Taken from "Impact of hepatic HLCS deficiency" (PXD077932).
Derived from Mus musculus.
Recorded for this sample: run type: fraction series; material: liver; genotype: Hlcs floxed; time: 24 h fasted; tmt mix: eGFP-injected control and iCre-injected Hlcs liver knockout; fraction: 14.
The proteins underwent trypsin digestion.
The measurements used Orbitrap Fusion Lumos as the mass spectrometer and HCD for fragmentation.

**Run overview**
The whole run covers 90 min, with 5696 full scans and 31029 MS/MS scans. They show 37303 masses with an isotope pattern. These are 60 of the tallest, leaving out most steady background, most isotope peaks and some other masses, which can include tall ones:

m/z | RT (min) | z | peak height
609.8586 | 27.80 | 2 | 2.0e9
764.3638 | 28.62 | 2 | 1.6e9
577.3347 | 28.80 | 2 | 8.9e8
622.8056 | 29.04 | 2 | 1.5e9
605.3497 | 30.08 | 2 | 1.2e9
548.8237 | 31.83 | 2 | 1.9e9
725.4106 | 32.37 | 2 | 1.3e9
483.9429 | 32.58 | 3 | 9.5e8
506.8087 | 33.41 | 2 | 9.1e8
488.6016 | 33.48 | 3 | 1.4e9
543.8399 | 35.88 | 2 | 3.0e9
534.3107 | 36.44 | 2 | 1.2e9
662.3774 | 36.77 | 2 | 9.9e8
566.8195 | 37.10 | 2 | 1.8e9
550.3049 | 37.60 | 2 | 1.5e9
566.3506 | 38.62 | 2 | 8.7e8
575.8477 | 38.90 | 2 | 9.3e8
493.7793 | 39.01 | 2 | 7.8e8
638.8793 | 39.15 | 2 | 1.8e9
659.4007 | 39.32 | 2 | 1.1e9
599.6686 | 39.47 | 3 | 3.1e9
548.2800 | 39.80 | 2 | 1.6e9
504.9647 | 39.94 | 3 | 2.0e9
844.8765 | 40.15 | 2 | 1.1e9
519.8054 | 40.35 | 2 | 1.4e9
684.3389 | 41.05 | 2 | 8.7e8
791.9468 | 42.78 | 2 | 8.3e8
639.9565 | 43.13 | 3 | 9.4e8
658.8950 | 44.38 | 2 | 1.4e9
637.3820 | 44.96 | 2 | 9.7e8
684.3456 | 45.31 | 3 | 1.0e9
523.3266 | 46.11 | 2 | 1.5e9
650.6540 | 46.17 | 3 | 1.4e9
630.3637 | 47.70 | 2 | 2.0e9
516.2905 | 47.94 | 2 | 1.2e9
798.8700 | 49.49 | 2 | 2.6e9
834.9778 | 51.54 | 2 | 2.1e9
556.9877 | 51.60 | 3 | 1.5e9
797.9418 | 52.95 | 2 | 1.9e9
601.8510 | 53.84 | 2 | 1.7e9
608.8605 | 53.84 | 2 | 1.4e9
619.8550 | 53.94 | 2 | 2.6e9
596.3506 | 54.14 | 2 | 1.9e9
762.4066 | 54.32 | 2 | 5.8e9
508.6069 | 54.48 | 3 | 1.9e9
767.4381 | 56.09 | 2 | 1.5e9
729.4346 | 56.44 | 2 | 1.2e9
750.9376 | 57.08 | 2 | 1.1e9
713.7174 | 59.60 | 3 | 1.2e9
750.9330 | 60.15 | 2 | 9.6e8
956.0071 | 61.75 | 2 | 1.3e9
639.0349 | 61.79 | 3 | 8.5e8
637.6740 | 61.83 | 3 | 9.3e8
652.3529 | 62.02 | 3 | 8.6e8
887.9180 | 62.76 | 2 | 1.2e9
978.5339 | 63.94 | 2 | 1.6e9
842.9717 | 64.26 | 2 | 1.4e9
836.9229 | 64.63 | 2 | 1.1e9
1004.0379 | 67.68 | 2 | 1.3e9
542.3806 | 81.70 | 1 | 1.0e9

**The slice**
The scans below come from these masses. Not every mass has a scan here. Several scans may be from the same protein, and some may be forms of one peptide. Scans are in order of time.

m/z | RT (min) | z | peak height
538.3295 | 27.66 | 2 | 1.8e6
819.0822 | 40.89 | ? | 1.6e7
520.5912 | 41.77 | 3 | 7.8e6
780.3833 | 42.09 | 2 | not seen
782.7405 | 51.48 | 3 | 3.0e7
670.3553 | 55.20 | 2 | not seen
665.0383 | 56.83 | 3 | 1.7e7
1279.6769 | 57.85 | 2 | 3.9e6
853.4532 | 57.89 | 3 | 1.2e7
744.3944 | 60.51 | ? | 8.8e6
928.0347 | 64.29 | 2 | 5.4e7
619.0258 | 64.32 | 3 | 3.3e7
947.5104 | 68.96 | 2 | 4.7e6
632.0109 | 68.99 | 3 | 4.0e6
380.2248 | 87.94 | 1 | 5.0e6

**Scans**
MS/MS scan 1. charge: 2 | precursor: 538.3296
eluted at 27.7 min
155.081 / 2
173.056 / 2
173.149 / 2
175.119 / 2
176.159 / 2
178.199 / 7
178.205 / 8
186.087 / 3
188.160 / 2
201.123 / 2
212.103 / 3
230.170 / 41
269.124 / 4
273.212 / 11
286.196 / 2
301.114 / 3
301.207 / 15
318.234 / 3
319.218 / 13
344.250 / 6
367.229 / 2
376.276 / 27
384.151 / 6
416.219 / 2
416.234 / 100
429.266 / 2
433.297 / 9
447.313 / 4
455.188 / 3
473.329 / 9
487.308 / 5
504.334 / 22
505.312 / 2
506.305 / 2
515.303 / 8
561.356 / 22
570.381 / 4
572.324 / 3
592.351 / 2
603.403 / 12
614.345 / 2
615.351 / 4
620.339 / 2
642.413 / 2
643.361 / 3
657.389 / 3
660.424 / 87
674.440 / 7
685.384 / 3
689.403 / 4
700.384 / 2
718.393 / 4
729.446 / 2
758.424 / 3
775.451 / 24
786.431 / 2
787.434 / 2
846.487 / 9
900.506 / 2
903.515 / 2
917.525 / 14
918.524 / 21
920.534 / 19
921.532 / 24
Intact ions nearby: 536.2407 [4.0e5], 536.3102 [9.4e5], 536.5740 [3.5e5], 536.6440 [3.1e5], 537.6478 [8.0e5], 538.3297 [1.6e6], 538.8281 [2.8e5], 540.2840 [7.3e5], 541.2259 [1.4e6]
Leading candidate: [TMT6plex]-AN[Deamidated]VGAGK[TMT6plex]
ID confidence: secure
Alternative assignments: none found
From: Small ribosomal subunit protein eS24 (Rps24, P62849)
Ions assigned: int GAG 186.087, intact tag 230.170, a1+ 273.212, b1+ 301.207, y1+ 376.276, b2+ 416.234, y2+ 433.297, a3+ 487.308, y3+ 504.334, b3+ 515.303, y4+ 561.356, b4+ 572.324, b5+ 643.361, y5+ 660.424, b6+ 700.384, y6-NH3+ 758.424, y6+ 775.451

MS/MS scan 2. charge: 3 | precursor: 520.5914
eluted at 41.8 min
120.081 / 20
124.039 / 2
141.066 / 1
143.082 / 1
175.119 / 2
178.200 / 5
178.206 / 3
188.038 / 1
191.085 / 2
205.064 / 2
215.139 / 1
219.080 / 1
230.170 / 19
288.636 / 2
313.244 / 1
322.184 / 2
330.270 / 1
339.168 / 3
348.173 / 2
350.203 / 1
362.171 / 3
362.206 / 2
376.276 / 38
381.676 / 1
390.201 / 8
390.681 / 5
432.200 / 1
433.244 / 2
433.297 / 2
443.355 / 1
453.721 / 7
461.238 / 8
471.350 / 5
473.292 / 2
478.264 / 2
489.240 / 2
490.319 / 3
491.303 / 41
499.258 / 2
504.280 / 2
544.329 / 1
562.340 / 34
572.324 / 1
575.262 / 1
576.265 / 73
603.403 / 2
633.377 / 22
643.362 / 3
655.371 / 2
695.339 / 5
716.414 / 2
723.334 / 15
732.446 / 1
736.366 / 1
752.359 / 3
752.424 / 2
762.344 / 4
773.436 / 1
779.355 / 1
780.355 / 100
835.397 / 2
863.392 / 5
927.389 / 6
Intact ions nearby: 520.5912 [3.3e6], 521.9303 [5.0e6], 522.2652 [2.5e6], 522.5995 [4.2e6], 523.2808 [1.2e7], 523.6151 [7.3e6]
Leading candidate: [TMT6plex]-C[Carbamidomethyl]ADFGM[Oxidation]AADK[TMT6plex]
ID confidence: secure
Alternative assignments: none found
From: Propionyl-CoA carboxylase beta chain, mitochondrial (Pccb, Q99MN9)
Ions assigned: immonium F 120.081, int AA 143.082, int M[Oxidation]A-CO 191.085, int GM[Oxidation] 205.064, int M[Oxidation]A 219.080, intact tag 230.170, a1+ 362.206, y1+ 376.276, b1+ 390.201, a2+ 433.244, b2+ 461.238, y2-H2O+ 473.292, y2+ 491.303, precursor-CH4SO+++ 499.258, y3-H2O+ 544.329, y3+ 562.340, b3+ 576.265, y4+ 633.377, a4+ 695.339, y5-CH4SO+ 716.414, b4+ 723.334, a5+ 752.359, b5-H2O+ 762.344, y6-CH4SO+ 773.436, b5+ 780.355, b6-CH4SO+ 863.392, b6+ 927.389

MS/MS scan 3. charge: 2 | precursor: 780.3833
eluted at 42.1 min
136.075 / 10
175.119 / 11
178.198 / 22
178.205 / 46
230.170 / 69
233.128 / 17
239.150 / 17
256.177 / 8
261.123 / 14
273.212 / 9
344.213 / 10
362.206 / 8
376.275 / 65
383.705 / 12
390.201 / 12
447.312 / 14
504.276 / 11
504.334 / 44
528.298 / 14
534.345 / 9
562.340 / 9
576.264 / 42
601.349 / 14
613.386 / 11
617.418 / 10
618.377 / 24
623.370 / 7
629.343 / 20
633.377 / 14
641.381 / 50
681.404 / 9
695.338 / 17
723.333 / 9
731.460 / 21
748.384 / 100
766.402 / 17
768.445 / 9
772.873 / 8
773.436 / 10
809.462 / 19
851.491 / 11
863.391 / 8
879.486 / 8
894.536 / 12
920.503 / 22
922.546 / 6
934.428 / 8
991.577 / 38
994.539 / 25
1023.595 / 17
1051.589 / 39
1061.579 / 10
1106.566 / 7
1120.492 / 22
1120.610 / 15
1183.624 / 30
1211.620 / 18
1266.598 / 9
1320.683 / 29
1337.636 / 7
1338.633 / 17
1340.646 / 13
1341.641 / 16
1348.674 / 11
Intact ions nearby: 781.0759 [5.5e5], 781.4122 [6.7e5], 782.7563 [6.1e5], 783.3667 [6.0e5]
Same neutral mass as scan 2, at another charge and at about the same time. Shared peaks include scan 2's b1+, b3+, b4+, y1+, y3+ and y4+.
Leading candidate: [TMT6plex]-C[Carbamidomethyl]ADFGM[Oxidation]AADK[TMT6plex]
ID confidence: probable
Alternative assignments: none found
From: Propionyl-CoA carboxylase beta chain, mitochondrial (Pccb, Q99MN9)
Ions assigned: intact tag 230.170, a1+ 362.206, y1+ 376.275, b1+ 390.201, y3+ 562.340, b3+ 576.264, y4+ 633.377, a4+ 695.338, b4+ 723.333, precursor-CH4SO++ 748.384, y6-CH4SO+ 773.436, b6-CH4SO+ 863.391, y7-CH4SO+ 920.503, b7-CH4SO+ 934.428, y9-CH4SO+ 1106.566, b9-CH4SO+ 1120.492

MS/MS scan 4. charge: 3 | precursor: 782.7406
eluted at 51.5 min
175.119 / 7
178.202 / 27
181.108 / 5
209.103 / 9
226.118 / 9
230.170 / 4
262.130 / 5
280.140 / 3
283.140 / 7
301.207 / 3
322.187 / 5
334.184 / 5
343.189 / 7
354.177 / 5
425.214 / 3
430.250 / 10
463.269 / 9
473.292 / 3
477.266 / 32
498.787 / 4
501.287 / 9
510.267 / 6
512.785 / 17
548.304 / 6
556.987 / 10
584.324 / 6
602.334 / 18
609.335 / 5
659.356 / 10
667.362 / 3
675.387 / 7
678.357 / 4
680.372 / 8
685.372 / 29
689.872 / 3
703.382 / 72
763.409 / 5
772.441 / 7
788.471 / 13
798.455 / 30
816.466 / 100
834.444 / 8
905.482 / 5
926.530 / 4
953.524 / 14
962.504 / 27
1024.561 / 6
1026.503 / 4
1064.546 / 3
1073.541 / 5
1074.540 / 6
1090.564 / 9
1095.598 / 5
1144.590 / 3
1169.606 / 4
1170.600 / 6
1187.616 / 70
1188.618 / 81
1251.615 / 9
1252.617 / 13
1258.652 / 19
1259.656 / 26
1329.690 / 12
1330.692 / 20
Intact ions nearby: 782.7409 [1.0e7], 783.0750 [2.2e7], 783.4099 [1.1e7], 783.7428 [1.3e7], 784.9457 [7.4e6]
Leading candidate: [TMT6plex]-AEATTLHAAPQGAAM[Oxidation]AVSTFR
ID confidence: secure
Alternative assignments: none found
From: Complement component C8 gamma chain (C8g, Q8VCG4)
Ions assigned: y1+ 175.119, int HA-CO 181.108, int HA 209.103, int PQ 226.118, intact tag 230.170, int HAA 280.140, int PQG 283.140, b1+ 301.207, y2+ 322.187, int APQG 354.177, int PQGAA 425.214, b2+ 430.250, a3+ 473.292, b7++ 477.266, b3+ 501.287, y4+ 510.267, b8++ 512.785, b9++ 548.304, b4-H2O+ 584.324, b4+ 602.334, y5+ 609.335, a5+ 675.387, y6+ 680.372, b5-H2O+ 685.372, b5+ 703.382, y7-CH4SO+ 763.409, a6+ 788.471, b6-H2O+ 798.455, b6+ 816.466, y8-CH4SO+ 834.444, y9-CH4SO+ 905.482, b7+ 953.524, y10-CH4SO+ 962.504, b8+ 1024.561, y10+ 1026.503, y11-CH4SO+ 1090.564, b9+ 1095.598, y12-CH4SO+ 1187.616, y12-CH4SO+ isotope 1188.618, y12+ 1251.615, y12+ isotope 1252.617, y13-CH4SO+ 1258.652, y13-CH4SO+ isotope 1259.656, y14-CH4SO+ 1329.690

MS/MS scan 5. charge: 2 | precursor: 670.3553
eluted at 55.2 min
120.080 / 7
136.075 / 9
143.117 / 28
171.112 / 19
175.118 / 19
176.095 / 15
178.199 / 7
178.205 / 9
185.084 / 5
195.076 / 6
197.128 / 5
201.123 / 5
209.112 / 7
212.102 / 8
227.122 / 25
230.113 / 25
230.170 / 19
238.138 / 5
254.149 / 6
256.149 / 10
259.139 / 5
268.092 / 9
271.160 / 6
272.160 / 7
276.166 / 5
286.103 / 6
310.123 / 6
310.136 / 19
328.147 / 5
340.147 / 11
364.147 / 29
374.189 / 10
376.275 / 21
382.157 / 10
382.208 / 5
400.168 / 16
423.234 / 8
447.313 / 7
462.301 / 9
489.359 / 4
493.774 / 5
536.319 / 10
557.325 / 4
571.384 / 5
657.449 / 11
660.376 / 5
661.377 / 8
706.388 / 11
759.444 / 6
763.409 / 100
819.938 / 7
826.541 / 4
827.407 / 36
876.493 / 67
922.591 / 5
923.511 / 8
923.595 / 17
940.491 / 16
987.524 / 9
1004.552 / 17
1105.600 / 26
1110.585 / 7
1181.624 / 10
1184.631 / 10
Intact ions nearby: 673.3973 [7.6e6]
Leading candidate: AVTQLGSM[Oxidation]LFTR
ID confidence: secure
Alternative assignments: none found
From: O-phosphoseryl-tRNA(Sec) selenium transferase (Sepsecs, Q6P6M7)
Ions assigned: immonium F 120.080, a2+ 143.117, b2+ 171.112, y1+ 175.118, b3-H2O+ 254.149, y2-NH3+ 259.139, b3+ 272.160, y2+ 276.166, b4-H2O+ 382.208, y3+ 423.234, y4+ 536.319, y6-CH4SO+ 706.388, y7-CH4SO+ 763.409, y7+ 827.407, y8-CH4SO+ 876.493, y8+ 940.491, y9-CH4SO+ 1004.552, y10-CH4SO+ 1105.600

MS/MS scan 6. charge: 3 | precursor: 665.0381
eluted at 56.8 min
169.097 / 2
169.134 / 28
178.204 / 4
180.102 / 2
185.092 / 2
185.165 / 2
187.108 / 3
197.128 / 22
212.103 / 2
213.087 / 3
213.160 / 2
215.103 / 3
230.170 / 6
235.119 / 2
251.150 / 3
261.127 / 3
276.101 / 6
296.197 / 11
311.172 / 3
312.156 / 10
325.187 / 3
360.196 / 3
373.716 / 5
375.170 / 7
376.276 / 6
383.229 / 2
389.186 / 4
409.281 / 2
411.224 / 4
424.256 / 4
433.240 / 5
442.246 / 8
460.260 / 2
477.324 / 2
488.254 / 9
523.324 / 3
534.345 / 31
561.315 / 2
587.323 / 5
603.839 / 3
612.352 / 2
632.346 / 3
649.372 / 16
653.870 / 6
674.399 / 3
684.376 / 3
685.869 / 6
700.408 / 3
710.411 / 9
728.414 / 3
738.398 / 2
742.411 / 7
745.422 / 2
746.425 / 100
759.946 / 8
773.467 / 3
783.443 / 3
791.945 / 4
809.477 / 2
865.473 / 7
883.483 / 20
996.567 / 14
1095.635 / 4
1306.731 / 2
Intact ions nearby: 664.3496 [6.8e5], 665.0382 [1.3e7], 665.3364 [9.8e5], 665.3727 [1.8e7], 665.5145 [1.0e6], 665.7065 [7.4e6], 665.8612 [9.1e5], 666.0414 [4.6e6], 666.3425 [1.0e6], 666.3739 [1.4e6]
Leading candidate: VDPVVIM[Oxidation]QVIHPDGTK[TMT6plex]
ID confidence: secure
Alternative assignments: none found
From: NAD-capped RNA hydrolase NUDT12 (Nudt12, Q9DCN1)
Ions assigned: int PV-CO 169.134, int DP-CO 185.092, int VI-CO 185.165, a2+ 187.108, int PV 197.128, int DP 213.087, int VI 213.160, b2+ 215.103, intact tag 230.170, int HP 235.119, int IH 251.150, int IM[Oxidation] 261.127, int M[Oxidation]Q 276.101, int PVV 296.197, b3+ 312.156, y4++ 325.187, int VIM[Oxidation] 360.196, y5++ 373.716, int M[Oxidation]QV 375.170, y1+ 376.276, a4+ 383.229, int IM[Oxidation]Q 389.186, int PVVI 409.281, b4+ 411.224, y6-H2O++ 433.240, y6++ 442.246, y2+ 477.324, int VIM[Oxidation]Q 488.254, y3+ 534.345, y9-NH3++ 603.839, y9++ 612.352, y4-NH3+ 632.346, y4+ 649.372, y10-CH4SO++ 653.870, int PVVIM[Oxidation]Q 684.376, y10++ 685.869, y11-CH4SO++ 710.411, y5-H2O+ 728.414, y11++ 742.411, y5+ 746.425, y12-CH4SO++ 759.946, y12++ 791.945, y6-H2O+ 865.473, y6+ 883.483, y7+ 996.567, y8+ 1095.635, y10-CH4SO+ 1306.731

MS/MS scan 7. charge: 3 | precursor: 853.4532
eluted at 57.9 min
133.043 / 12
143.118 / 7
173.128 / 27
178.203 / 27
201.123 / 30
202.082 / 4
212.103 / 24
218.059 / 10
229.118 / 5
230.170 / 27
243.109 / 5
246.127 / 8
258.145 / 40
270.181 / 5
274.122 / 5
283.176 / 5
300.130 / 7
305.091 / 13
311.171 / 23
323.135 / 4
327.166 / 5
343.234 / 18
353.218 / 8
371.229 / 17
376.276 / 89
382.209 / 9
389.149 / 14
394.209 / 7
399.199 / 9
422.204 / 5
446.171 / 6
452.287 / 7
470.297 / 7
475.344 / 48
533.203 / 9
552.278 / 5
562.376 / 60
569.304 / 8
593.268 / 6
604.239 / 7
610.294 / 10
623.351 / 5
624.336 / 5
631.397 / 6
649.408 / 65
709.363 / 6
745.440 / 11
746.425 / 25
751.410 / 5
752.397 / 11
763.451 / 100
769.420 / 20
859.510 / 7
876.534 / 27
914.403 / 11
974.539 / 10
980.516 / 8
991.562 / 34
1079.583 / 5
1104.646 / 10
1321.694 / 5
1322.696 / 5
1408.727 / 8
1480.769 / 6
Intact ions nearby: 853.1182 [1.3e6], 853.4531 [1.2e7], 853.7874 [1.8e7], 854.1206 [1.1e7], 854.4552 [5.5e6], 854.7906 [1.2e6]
Leading candidate: TVGIVGNQPNVASGC[Carbamidomethyl]LDINSSVK[TMT6plex]
ID confidence: secure
Alternative assignments: none found
From: Propionyl-CoA carboxylase beta chain, mitochondrial (Pccb, Q99MN9)
Ions assigned: immonium C(cam) 133.043, a2+ 173.128, b2+ 201.123, int NS 202.082, int PN 212.103, int GC[Carbamidomethyl] 218.059, int LD 229.118, intact tag 230.170, int NQ 243.109, int C[Carbamidomethyl]L-CO 246.127, b3+ 258.145, int VGI 270.181, int C[Carbamidomethyl]L 274.122, int GNQ 300.130, int SGC[Carbamidomethyl] 305.091, int PNV 311.171, a4+ 343.234, b4-H2O+ 353.218, b4+ 371.229, y1+ 376.276, int PNVA 382.209, int C[Carbamidomethyl]LD 389.149, int VGNQ 399.199, int GC[Carbamidomethyl]LD 446.171, b5-H2O+ 452.287, b5+ 470.297, y2+ 475.344, y3+ 562.376, b7-H2O+ 623.351, b7-NH3+ 624.336, y4-H2O+ 631.397, y4+ 649.408, y5-H2O+ 745.440, y5-NH3+ 746.425, b8-H2O+ 751.410, b8-NH3+ 752.397, y5+ 763.451, b8+ 769.420, y6-NH3+ 859.510, y6+ 876.534, y7-NH3+ 974.539, b10+ 980.516, y7+ 991.562, b11+ 1079.583, y8+ 1104.646, y10+ 1321.694, y10+ isotope 1322.696, y11+ 1408.727

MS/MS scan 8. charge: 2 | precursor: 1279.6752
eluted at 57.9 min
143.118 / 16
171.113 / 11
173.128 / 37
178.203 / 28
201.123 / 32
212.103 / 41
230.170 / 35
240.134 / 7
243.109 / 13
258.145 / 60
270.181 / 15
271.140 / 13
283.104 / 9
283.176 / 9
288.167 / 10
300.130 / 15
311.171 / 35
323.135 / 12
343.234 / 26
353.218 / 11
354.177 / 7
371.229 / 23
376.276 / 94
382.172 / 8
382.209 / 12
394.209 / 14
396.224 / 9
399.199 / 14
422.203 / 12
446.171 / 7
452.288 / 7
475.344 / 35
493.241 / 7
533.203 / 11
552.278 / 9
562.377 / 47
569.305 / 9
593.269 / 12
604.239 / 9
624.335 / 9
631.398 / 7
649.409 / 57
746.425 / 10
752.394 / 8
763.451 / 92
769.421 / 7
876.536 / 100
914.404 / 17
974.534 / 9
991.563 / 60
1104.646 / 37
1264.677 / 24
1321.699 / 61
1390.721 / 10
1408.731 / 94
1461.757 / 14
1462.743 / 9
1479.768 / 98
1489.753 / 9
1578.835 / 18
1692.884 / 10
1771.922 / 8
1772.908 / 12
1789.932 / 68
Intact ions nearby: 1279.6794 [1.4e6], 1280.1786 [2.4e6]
Same neutral mass as scan 7, in a different charge state and at about the same time. Recurring here: that scan's y3+, y4+, y5+, y6+, y7+, y8+, y10+ and y11+.
Leading candidate: TVGIVGNQPNVASGC[Carbamidomethyl]LDINSSVK[TMT6plex]
ID confidence: secure
Alternative assignments: none found
From: Propionyl-CoA carboxylase beta chain, mitochondrial (Pccb, Q99MN9)
Ions assigned: int GI-CO 143.118, int GI 171.113, a2+ 173.128, b2+ 201.123, int PN 212.103, intact tag 230.170, b3-H2O+ 240.134, int NQ 243.109, b3+ 258.145, int VGI 270.181, int VGN 271.140, int GNQ 300.130, int PNV 311.171, a4+ 343.234, b4-H2O+ 353.218, b4+ 371.229, y1+ 376.276, int PNVA 382.209, int VGNQ 399.199, int GC[Carbamidomethyl]LD 446.171, b5-H2O+ 452.288, y2+ 475.344, y3+ 562.377, b7-NH3+ 624.335, y4-H2O+ 631.398, y4+ 649.409, y5-NH3+ 746.425, b8-NH3+ 752.394, y5+ 763.451, b8+ 769.421, y6+ 876.536, y7-NH3+ 974.534, y7+ 991.563, y8+ 1104.646, y9+ 1264.677, y10+ 1321.699, y11-H2O+ 1390.721, y11+ 1408.731, y12-H2O+ 1461.757, y12-NH3+ 1462.743, y12+ 1479.768, y13+ 1578.835, y14+ 1692.884, y15-H2O+ 1771.922, y15-NH3+ 1772.908, y15+ 1789.932

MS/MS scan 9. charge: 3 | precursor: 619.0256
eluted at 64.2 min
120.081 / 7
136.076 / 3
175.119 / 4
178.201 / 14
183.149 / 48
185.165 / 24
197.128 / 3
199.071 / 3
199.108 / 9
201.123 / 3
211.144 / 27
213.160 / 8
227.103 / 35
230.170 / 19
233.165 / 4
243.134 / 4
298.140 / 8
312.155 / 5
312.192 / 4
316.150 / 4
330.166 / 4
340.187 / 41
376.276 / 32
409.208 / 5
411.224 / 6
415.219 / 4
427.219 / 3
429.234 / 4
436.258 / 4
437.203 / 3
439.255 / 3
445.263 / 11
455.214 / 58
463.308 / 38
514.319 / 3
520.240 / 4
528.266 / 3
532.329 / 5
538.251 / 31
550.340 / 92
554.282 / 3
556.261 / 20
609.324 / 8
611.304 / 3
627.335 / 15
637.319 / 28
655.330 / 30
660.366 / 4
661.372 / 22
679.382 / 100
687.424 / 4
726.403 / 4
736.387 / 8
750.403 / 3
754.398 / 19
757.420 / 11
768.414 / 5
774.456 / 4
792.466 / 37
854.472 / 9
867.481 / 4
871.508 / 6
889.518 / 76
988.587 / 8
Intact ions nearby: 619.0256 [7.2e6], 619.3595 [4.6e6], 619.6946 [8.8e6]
Leading candidate: LVPELDTVVPLESSK[TMT6plex]
ID confidence: secure
Alternative assignments: none found
From: Propionyl-CoA carboxylase beta chain, mitochondrial (Pccb, Q99MN9)
Ions assigned: int PL-CO 183.149, a2+ 185.165, int VP 197.128, int PE-CO 199.108, int TV 201.123, int PL 211.144, b2+ 213.160, int PE 227.103, intact tag 230.170, int EL 243.134, int DTV-H2O 298.140, int LDT-H2O 312.155, int DTV 316.150, int LDT 330.166, int PEL 340.187, y1+ 376.276, int DTVV 415.219, int PLES 427.219, int LDTV 429.234, y6-H2O++ 436.258, b4+ 439.255, y6++ 445.263, int PELD 455.214, y2+ 463.308, y3-H2O+ 532.329, y3+ 550.340, int PELDT 556.261, int PELDTV 655.330, y4-H2O+ 661.372, y4+ 679.382, b7-H2O+ 750.403, b7+ 768.414, y5-H2O+ 774.456, y5+ 792.466, b8+ 867.481, y6+ 889.518, y7+ 988.587

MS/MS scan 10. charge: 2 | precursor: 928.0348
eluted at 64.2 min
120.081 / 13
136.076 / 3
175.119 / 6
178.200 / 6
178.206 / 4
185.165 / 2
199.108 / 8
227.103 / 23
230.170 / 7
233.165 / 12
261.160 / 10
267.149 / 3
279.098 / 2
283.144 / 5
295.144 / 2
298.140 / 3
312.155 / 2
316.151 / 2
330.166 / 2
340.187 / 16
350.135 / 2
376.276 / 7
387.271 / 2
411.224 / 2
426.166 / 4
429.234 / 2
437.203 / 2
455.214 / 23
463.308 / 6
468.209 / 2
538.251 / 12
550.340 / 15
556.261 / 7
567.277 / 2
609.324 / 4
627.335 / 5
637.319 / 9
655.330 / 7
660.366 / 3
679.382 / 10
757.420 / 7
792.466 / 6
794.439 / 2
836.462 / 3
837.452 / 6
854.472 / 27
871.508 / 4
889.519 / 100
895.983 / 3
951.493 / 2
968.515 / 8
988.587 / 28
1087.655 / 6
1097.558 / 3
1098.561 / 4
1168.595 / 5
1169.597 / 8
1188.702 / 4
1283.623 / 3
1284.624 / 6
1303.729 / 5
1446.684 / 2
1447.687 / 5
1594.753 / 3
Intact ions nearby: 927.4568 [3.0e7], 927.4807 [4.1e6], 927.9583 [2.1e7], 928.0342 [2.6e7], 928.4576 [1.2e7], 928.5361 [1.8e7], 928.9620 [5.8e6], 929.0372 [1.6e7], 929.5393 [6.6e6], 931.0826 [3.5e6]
Same neutral mass as scan 9, at another charge and at about the same time. The peaks in common include scan 9's y1+, y2+, y3+, y4+, y5+, y6+ and y7+.
Leading candidate: LVPELDTVVPLESSK[TMT6plex]
ID confidence: secure
Alternative assignments: none found
From: Propionyl-CoA carboxylase beta chain, mitochondrial (Pccb, Q99MN9)
Ions assigned: a2+ 185.165, intact tag 230.170, int DTV-H2O 298.140, int LDT-H2O 312.155, int DTV 316.151, int LDT 330.166, int PEL 340.187, y1+ 376.276, int LDTV 429.234, int PELD 455.214, y2+ 463.308, y3+ 550.340, int PELDT 556.261, int PELDTV 655.330, y4+ 679.382, y5+ 792.466, y6+ 889.519, y7+ 988.587, y8+ 1087.655, y9+ 1188.702, y10+ 1303.729

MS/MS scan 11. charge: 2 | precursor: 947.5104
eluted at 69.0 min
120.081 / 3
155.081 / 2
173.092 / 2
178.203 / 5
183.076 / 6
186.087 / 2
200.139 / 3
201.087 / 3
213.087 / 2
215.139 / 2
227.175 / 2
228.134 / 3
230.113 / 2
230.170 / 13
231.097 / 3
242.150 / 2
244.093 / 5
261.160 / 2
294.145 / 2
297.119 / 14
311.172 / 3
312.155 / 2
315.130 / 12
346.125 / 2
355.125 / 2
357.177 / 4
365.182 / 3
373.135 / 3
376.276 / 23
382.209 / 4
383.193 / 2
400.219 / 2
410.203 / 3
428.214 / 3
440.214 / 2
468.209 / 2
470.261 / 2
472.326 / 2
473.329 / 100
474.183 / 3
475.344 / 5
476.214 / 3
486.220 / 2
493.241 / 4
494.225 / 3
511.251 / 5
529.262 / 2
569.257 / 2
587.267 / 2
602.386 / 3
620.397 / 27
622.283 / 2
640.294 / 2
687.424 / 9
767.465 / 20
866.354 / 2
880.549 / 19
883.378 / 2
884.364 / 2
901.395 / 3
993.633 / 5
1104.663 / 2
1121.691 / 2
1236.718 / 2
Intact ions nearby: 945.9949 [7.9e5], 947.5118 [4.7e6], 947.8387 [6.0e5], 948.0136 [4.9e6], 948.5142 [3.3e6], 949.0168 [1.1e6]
Leading candidate: EANLTEDQILFFPK[TMT6plex]
ID confidence: secure
Alternative assignments: none found
From: Complement component C8 gamma chain (C8g, Q8VCG4)
Ions assigned: immonium F 120.081, a2+ 173.092, b2-H2O+ 183.076, int AN 186.087, int NL-CO 200.139, b2+ 201.087, int TE-H2O 213.087, int LT 215.139, int IL 227.175, int NL 228.134, intact tag 230.170, int TE 231.097, int QI 242.150, int DQ 244.093, int LF 261.160, b3-H2O+ 297.119, b3+ 315.130, int TED 346.125, int EDQ-H2O 355.125, int DQI 357.177, int EDQ 373.135, y1+ 376.276, a4+ 400.219, b4-H2O+ 410.203, b4+ 428.214, int DQIL 470.261, y2+ 473.329, int TEDQ 474.183, int EDQI 486.220, b5-H2O+ 511.251, b5+ 529.262, y3-H2O+ 602.386, y3+ 620.397, b6-H2O+ 640.294, y4+ 767.465, y5+ 880.549, b8-H2O+ 883.378, b8-NH3+ 884.364, b8+ 901.395, y6+ 993.633, y7-NH3+ 1104.663, y7+ 1121.691, y8+ 1236.718

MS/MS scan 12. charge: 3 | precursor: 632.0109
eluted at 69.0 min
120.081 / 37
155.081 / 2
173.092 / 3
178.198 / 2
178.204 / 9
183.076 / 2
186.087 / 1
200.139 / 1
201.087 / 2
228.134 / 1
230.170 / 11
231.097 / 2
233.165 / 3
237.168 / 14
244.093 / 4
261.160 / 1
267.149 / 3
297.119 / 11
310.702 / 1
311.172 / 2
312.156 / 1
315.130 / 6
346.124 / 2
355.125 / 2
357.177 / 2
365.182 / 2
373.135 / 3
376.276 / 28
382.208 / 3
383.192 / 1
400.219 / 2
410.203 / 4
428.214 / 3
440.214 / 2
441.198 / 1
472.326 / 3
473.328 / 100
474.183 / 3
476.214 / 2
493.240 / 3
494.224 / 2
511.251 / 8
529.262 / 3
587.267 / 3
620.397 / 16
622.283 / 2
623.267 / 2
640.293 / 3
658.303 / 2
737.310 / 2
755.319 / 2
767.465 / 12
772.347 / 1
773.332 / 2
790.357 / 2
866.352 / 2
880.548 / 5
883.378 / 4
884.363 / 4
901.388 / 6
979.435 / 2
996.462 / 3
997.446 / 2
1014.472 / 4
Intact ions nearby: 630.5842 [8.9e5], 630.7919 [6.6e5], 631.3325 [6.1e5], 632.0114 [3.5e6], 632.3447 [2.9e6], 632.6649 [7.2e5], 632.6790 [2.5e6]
Same neutral mass as scan 11, in a different charge state and at about the same time. The peaks in common include scan 11's b4+, b5+, b8+, y1+, y2+, y3+, y4+ and y5+.
Leading candidate: EANLTEDQILFFPK[TMT6plex]
ID confidence: secure
Alternative assignments: none found
From: Complement component C8 gamma chain (C8g, Q8VCG4)
Ions assigned: immonium F 120.081, a2+ 173.092, b2-H2O+ 183.076, int AN 186.087, int NL-CO 200.139, b2+ 201.087, int NL 228.134, intact tag 230.170, int TE 231.097, int LF-CO 233.165, y2++ 237.168, int DQ 244.093, int LF 261.160, b3-H2O+ 297.119, y3++ 310.702, b3+ 315.130, int TED 346.124, int EDQ-H2O 355.125, int DQI 357.177, int EDQ 373.135, y1+ 376.276, a4+ 400.219, b4-H2O+ 410.203, b4+ 428.214, y2+ 473.328, int TEDQ 474.183, b5-H2O+ 511.251, b5+ 529.262, y3+ 620.397, b6-H2O+ 640.293, b6+ 658.303, b7-H2O+ 755.319, y4+ 767.465, b7+ 773.332, y5+ 880.548, b8-H2O+ 883.378, b8-NH3+ 884.363, b8+ 901.388, b9-H2O+ 996.462, b9-NH3+ 997.446, b9+ 1014.472

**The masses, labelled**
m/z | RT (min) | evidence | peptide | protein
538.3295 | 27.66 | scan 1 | [TMT6plex]-AN[Deamidated]VGAGK[TMT6plex] | Rps24
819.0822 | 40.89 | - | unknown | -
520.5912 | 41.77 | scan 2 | [TMT6plex]-C[Carbamidomethyl]ADFGM[Oxidation]AADK[TMT6plex] | Pccb
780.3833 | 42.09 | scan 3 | [TMT6plex]-C[Carbamidomethyl]ADFGM[Oxidation]AADK[TMT6plex] | Pccb
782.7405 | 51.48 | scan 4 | [TMT6plex]-AEATTLHAAPQGAAM[Oxidation]AVSTFR | C8g
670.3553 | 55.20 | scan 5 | AVTQLGSM[Oxidation]LFTR | Sepsecs
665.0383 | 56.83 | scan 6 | VDPVVIM[Oxidation]QVIHPDGTK[TMT6plex] | Nudt12
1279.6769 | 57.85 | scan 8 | TVGIVGNQPNVASGC[Carbamidomethyl]LDINSSVK[TMT6plex] | Pccb
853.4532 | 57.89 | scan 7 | TVGIVGNQPNVASGC[Carbamidomethyl]LDINSSVK[TMT6plex] | Pccb
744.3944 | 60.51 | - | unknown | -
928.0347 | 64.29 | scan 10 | LVPELDTVVPLESSK[TMT6plex] | Pccb
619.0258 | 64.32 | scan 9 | LVPELDTVVPLESSK[TMT6plex] | Pccb
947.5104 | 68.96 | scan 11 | EANLTEDQILFFPK[TMT6plex] | C8g
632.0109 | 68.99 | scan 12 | EANLTEDQILFFPK[TMT6plex] | C8g
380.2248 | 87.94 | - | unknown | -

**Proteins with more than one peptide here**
- Scans 2, 3, 7, 8, 9 and 10: 3 peptides of Propionyl-CoA carboxylase beta chain, mitochondrial (Pccb, Q99MN9). These scans cover residues 92-101, 300-314 and 353-375 of its 541 residues.
- Scans 4, 11 and 12: 2 peptides of Complement component C8 gamma chain (C8g, Q8VCG4). These scans cover residues 70-90 and 171-184 of its 202 residues.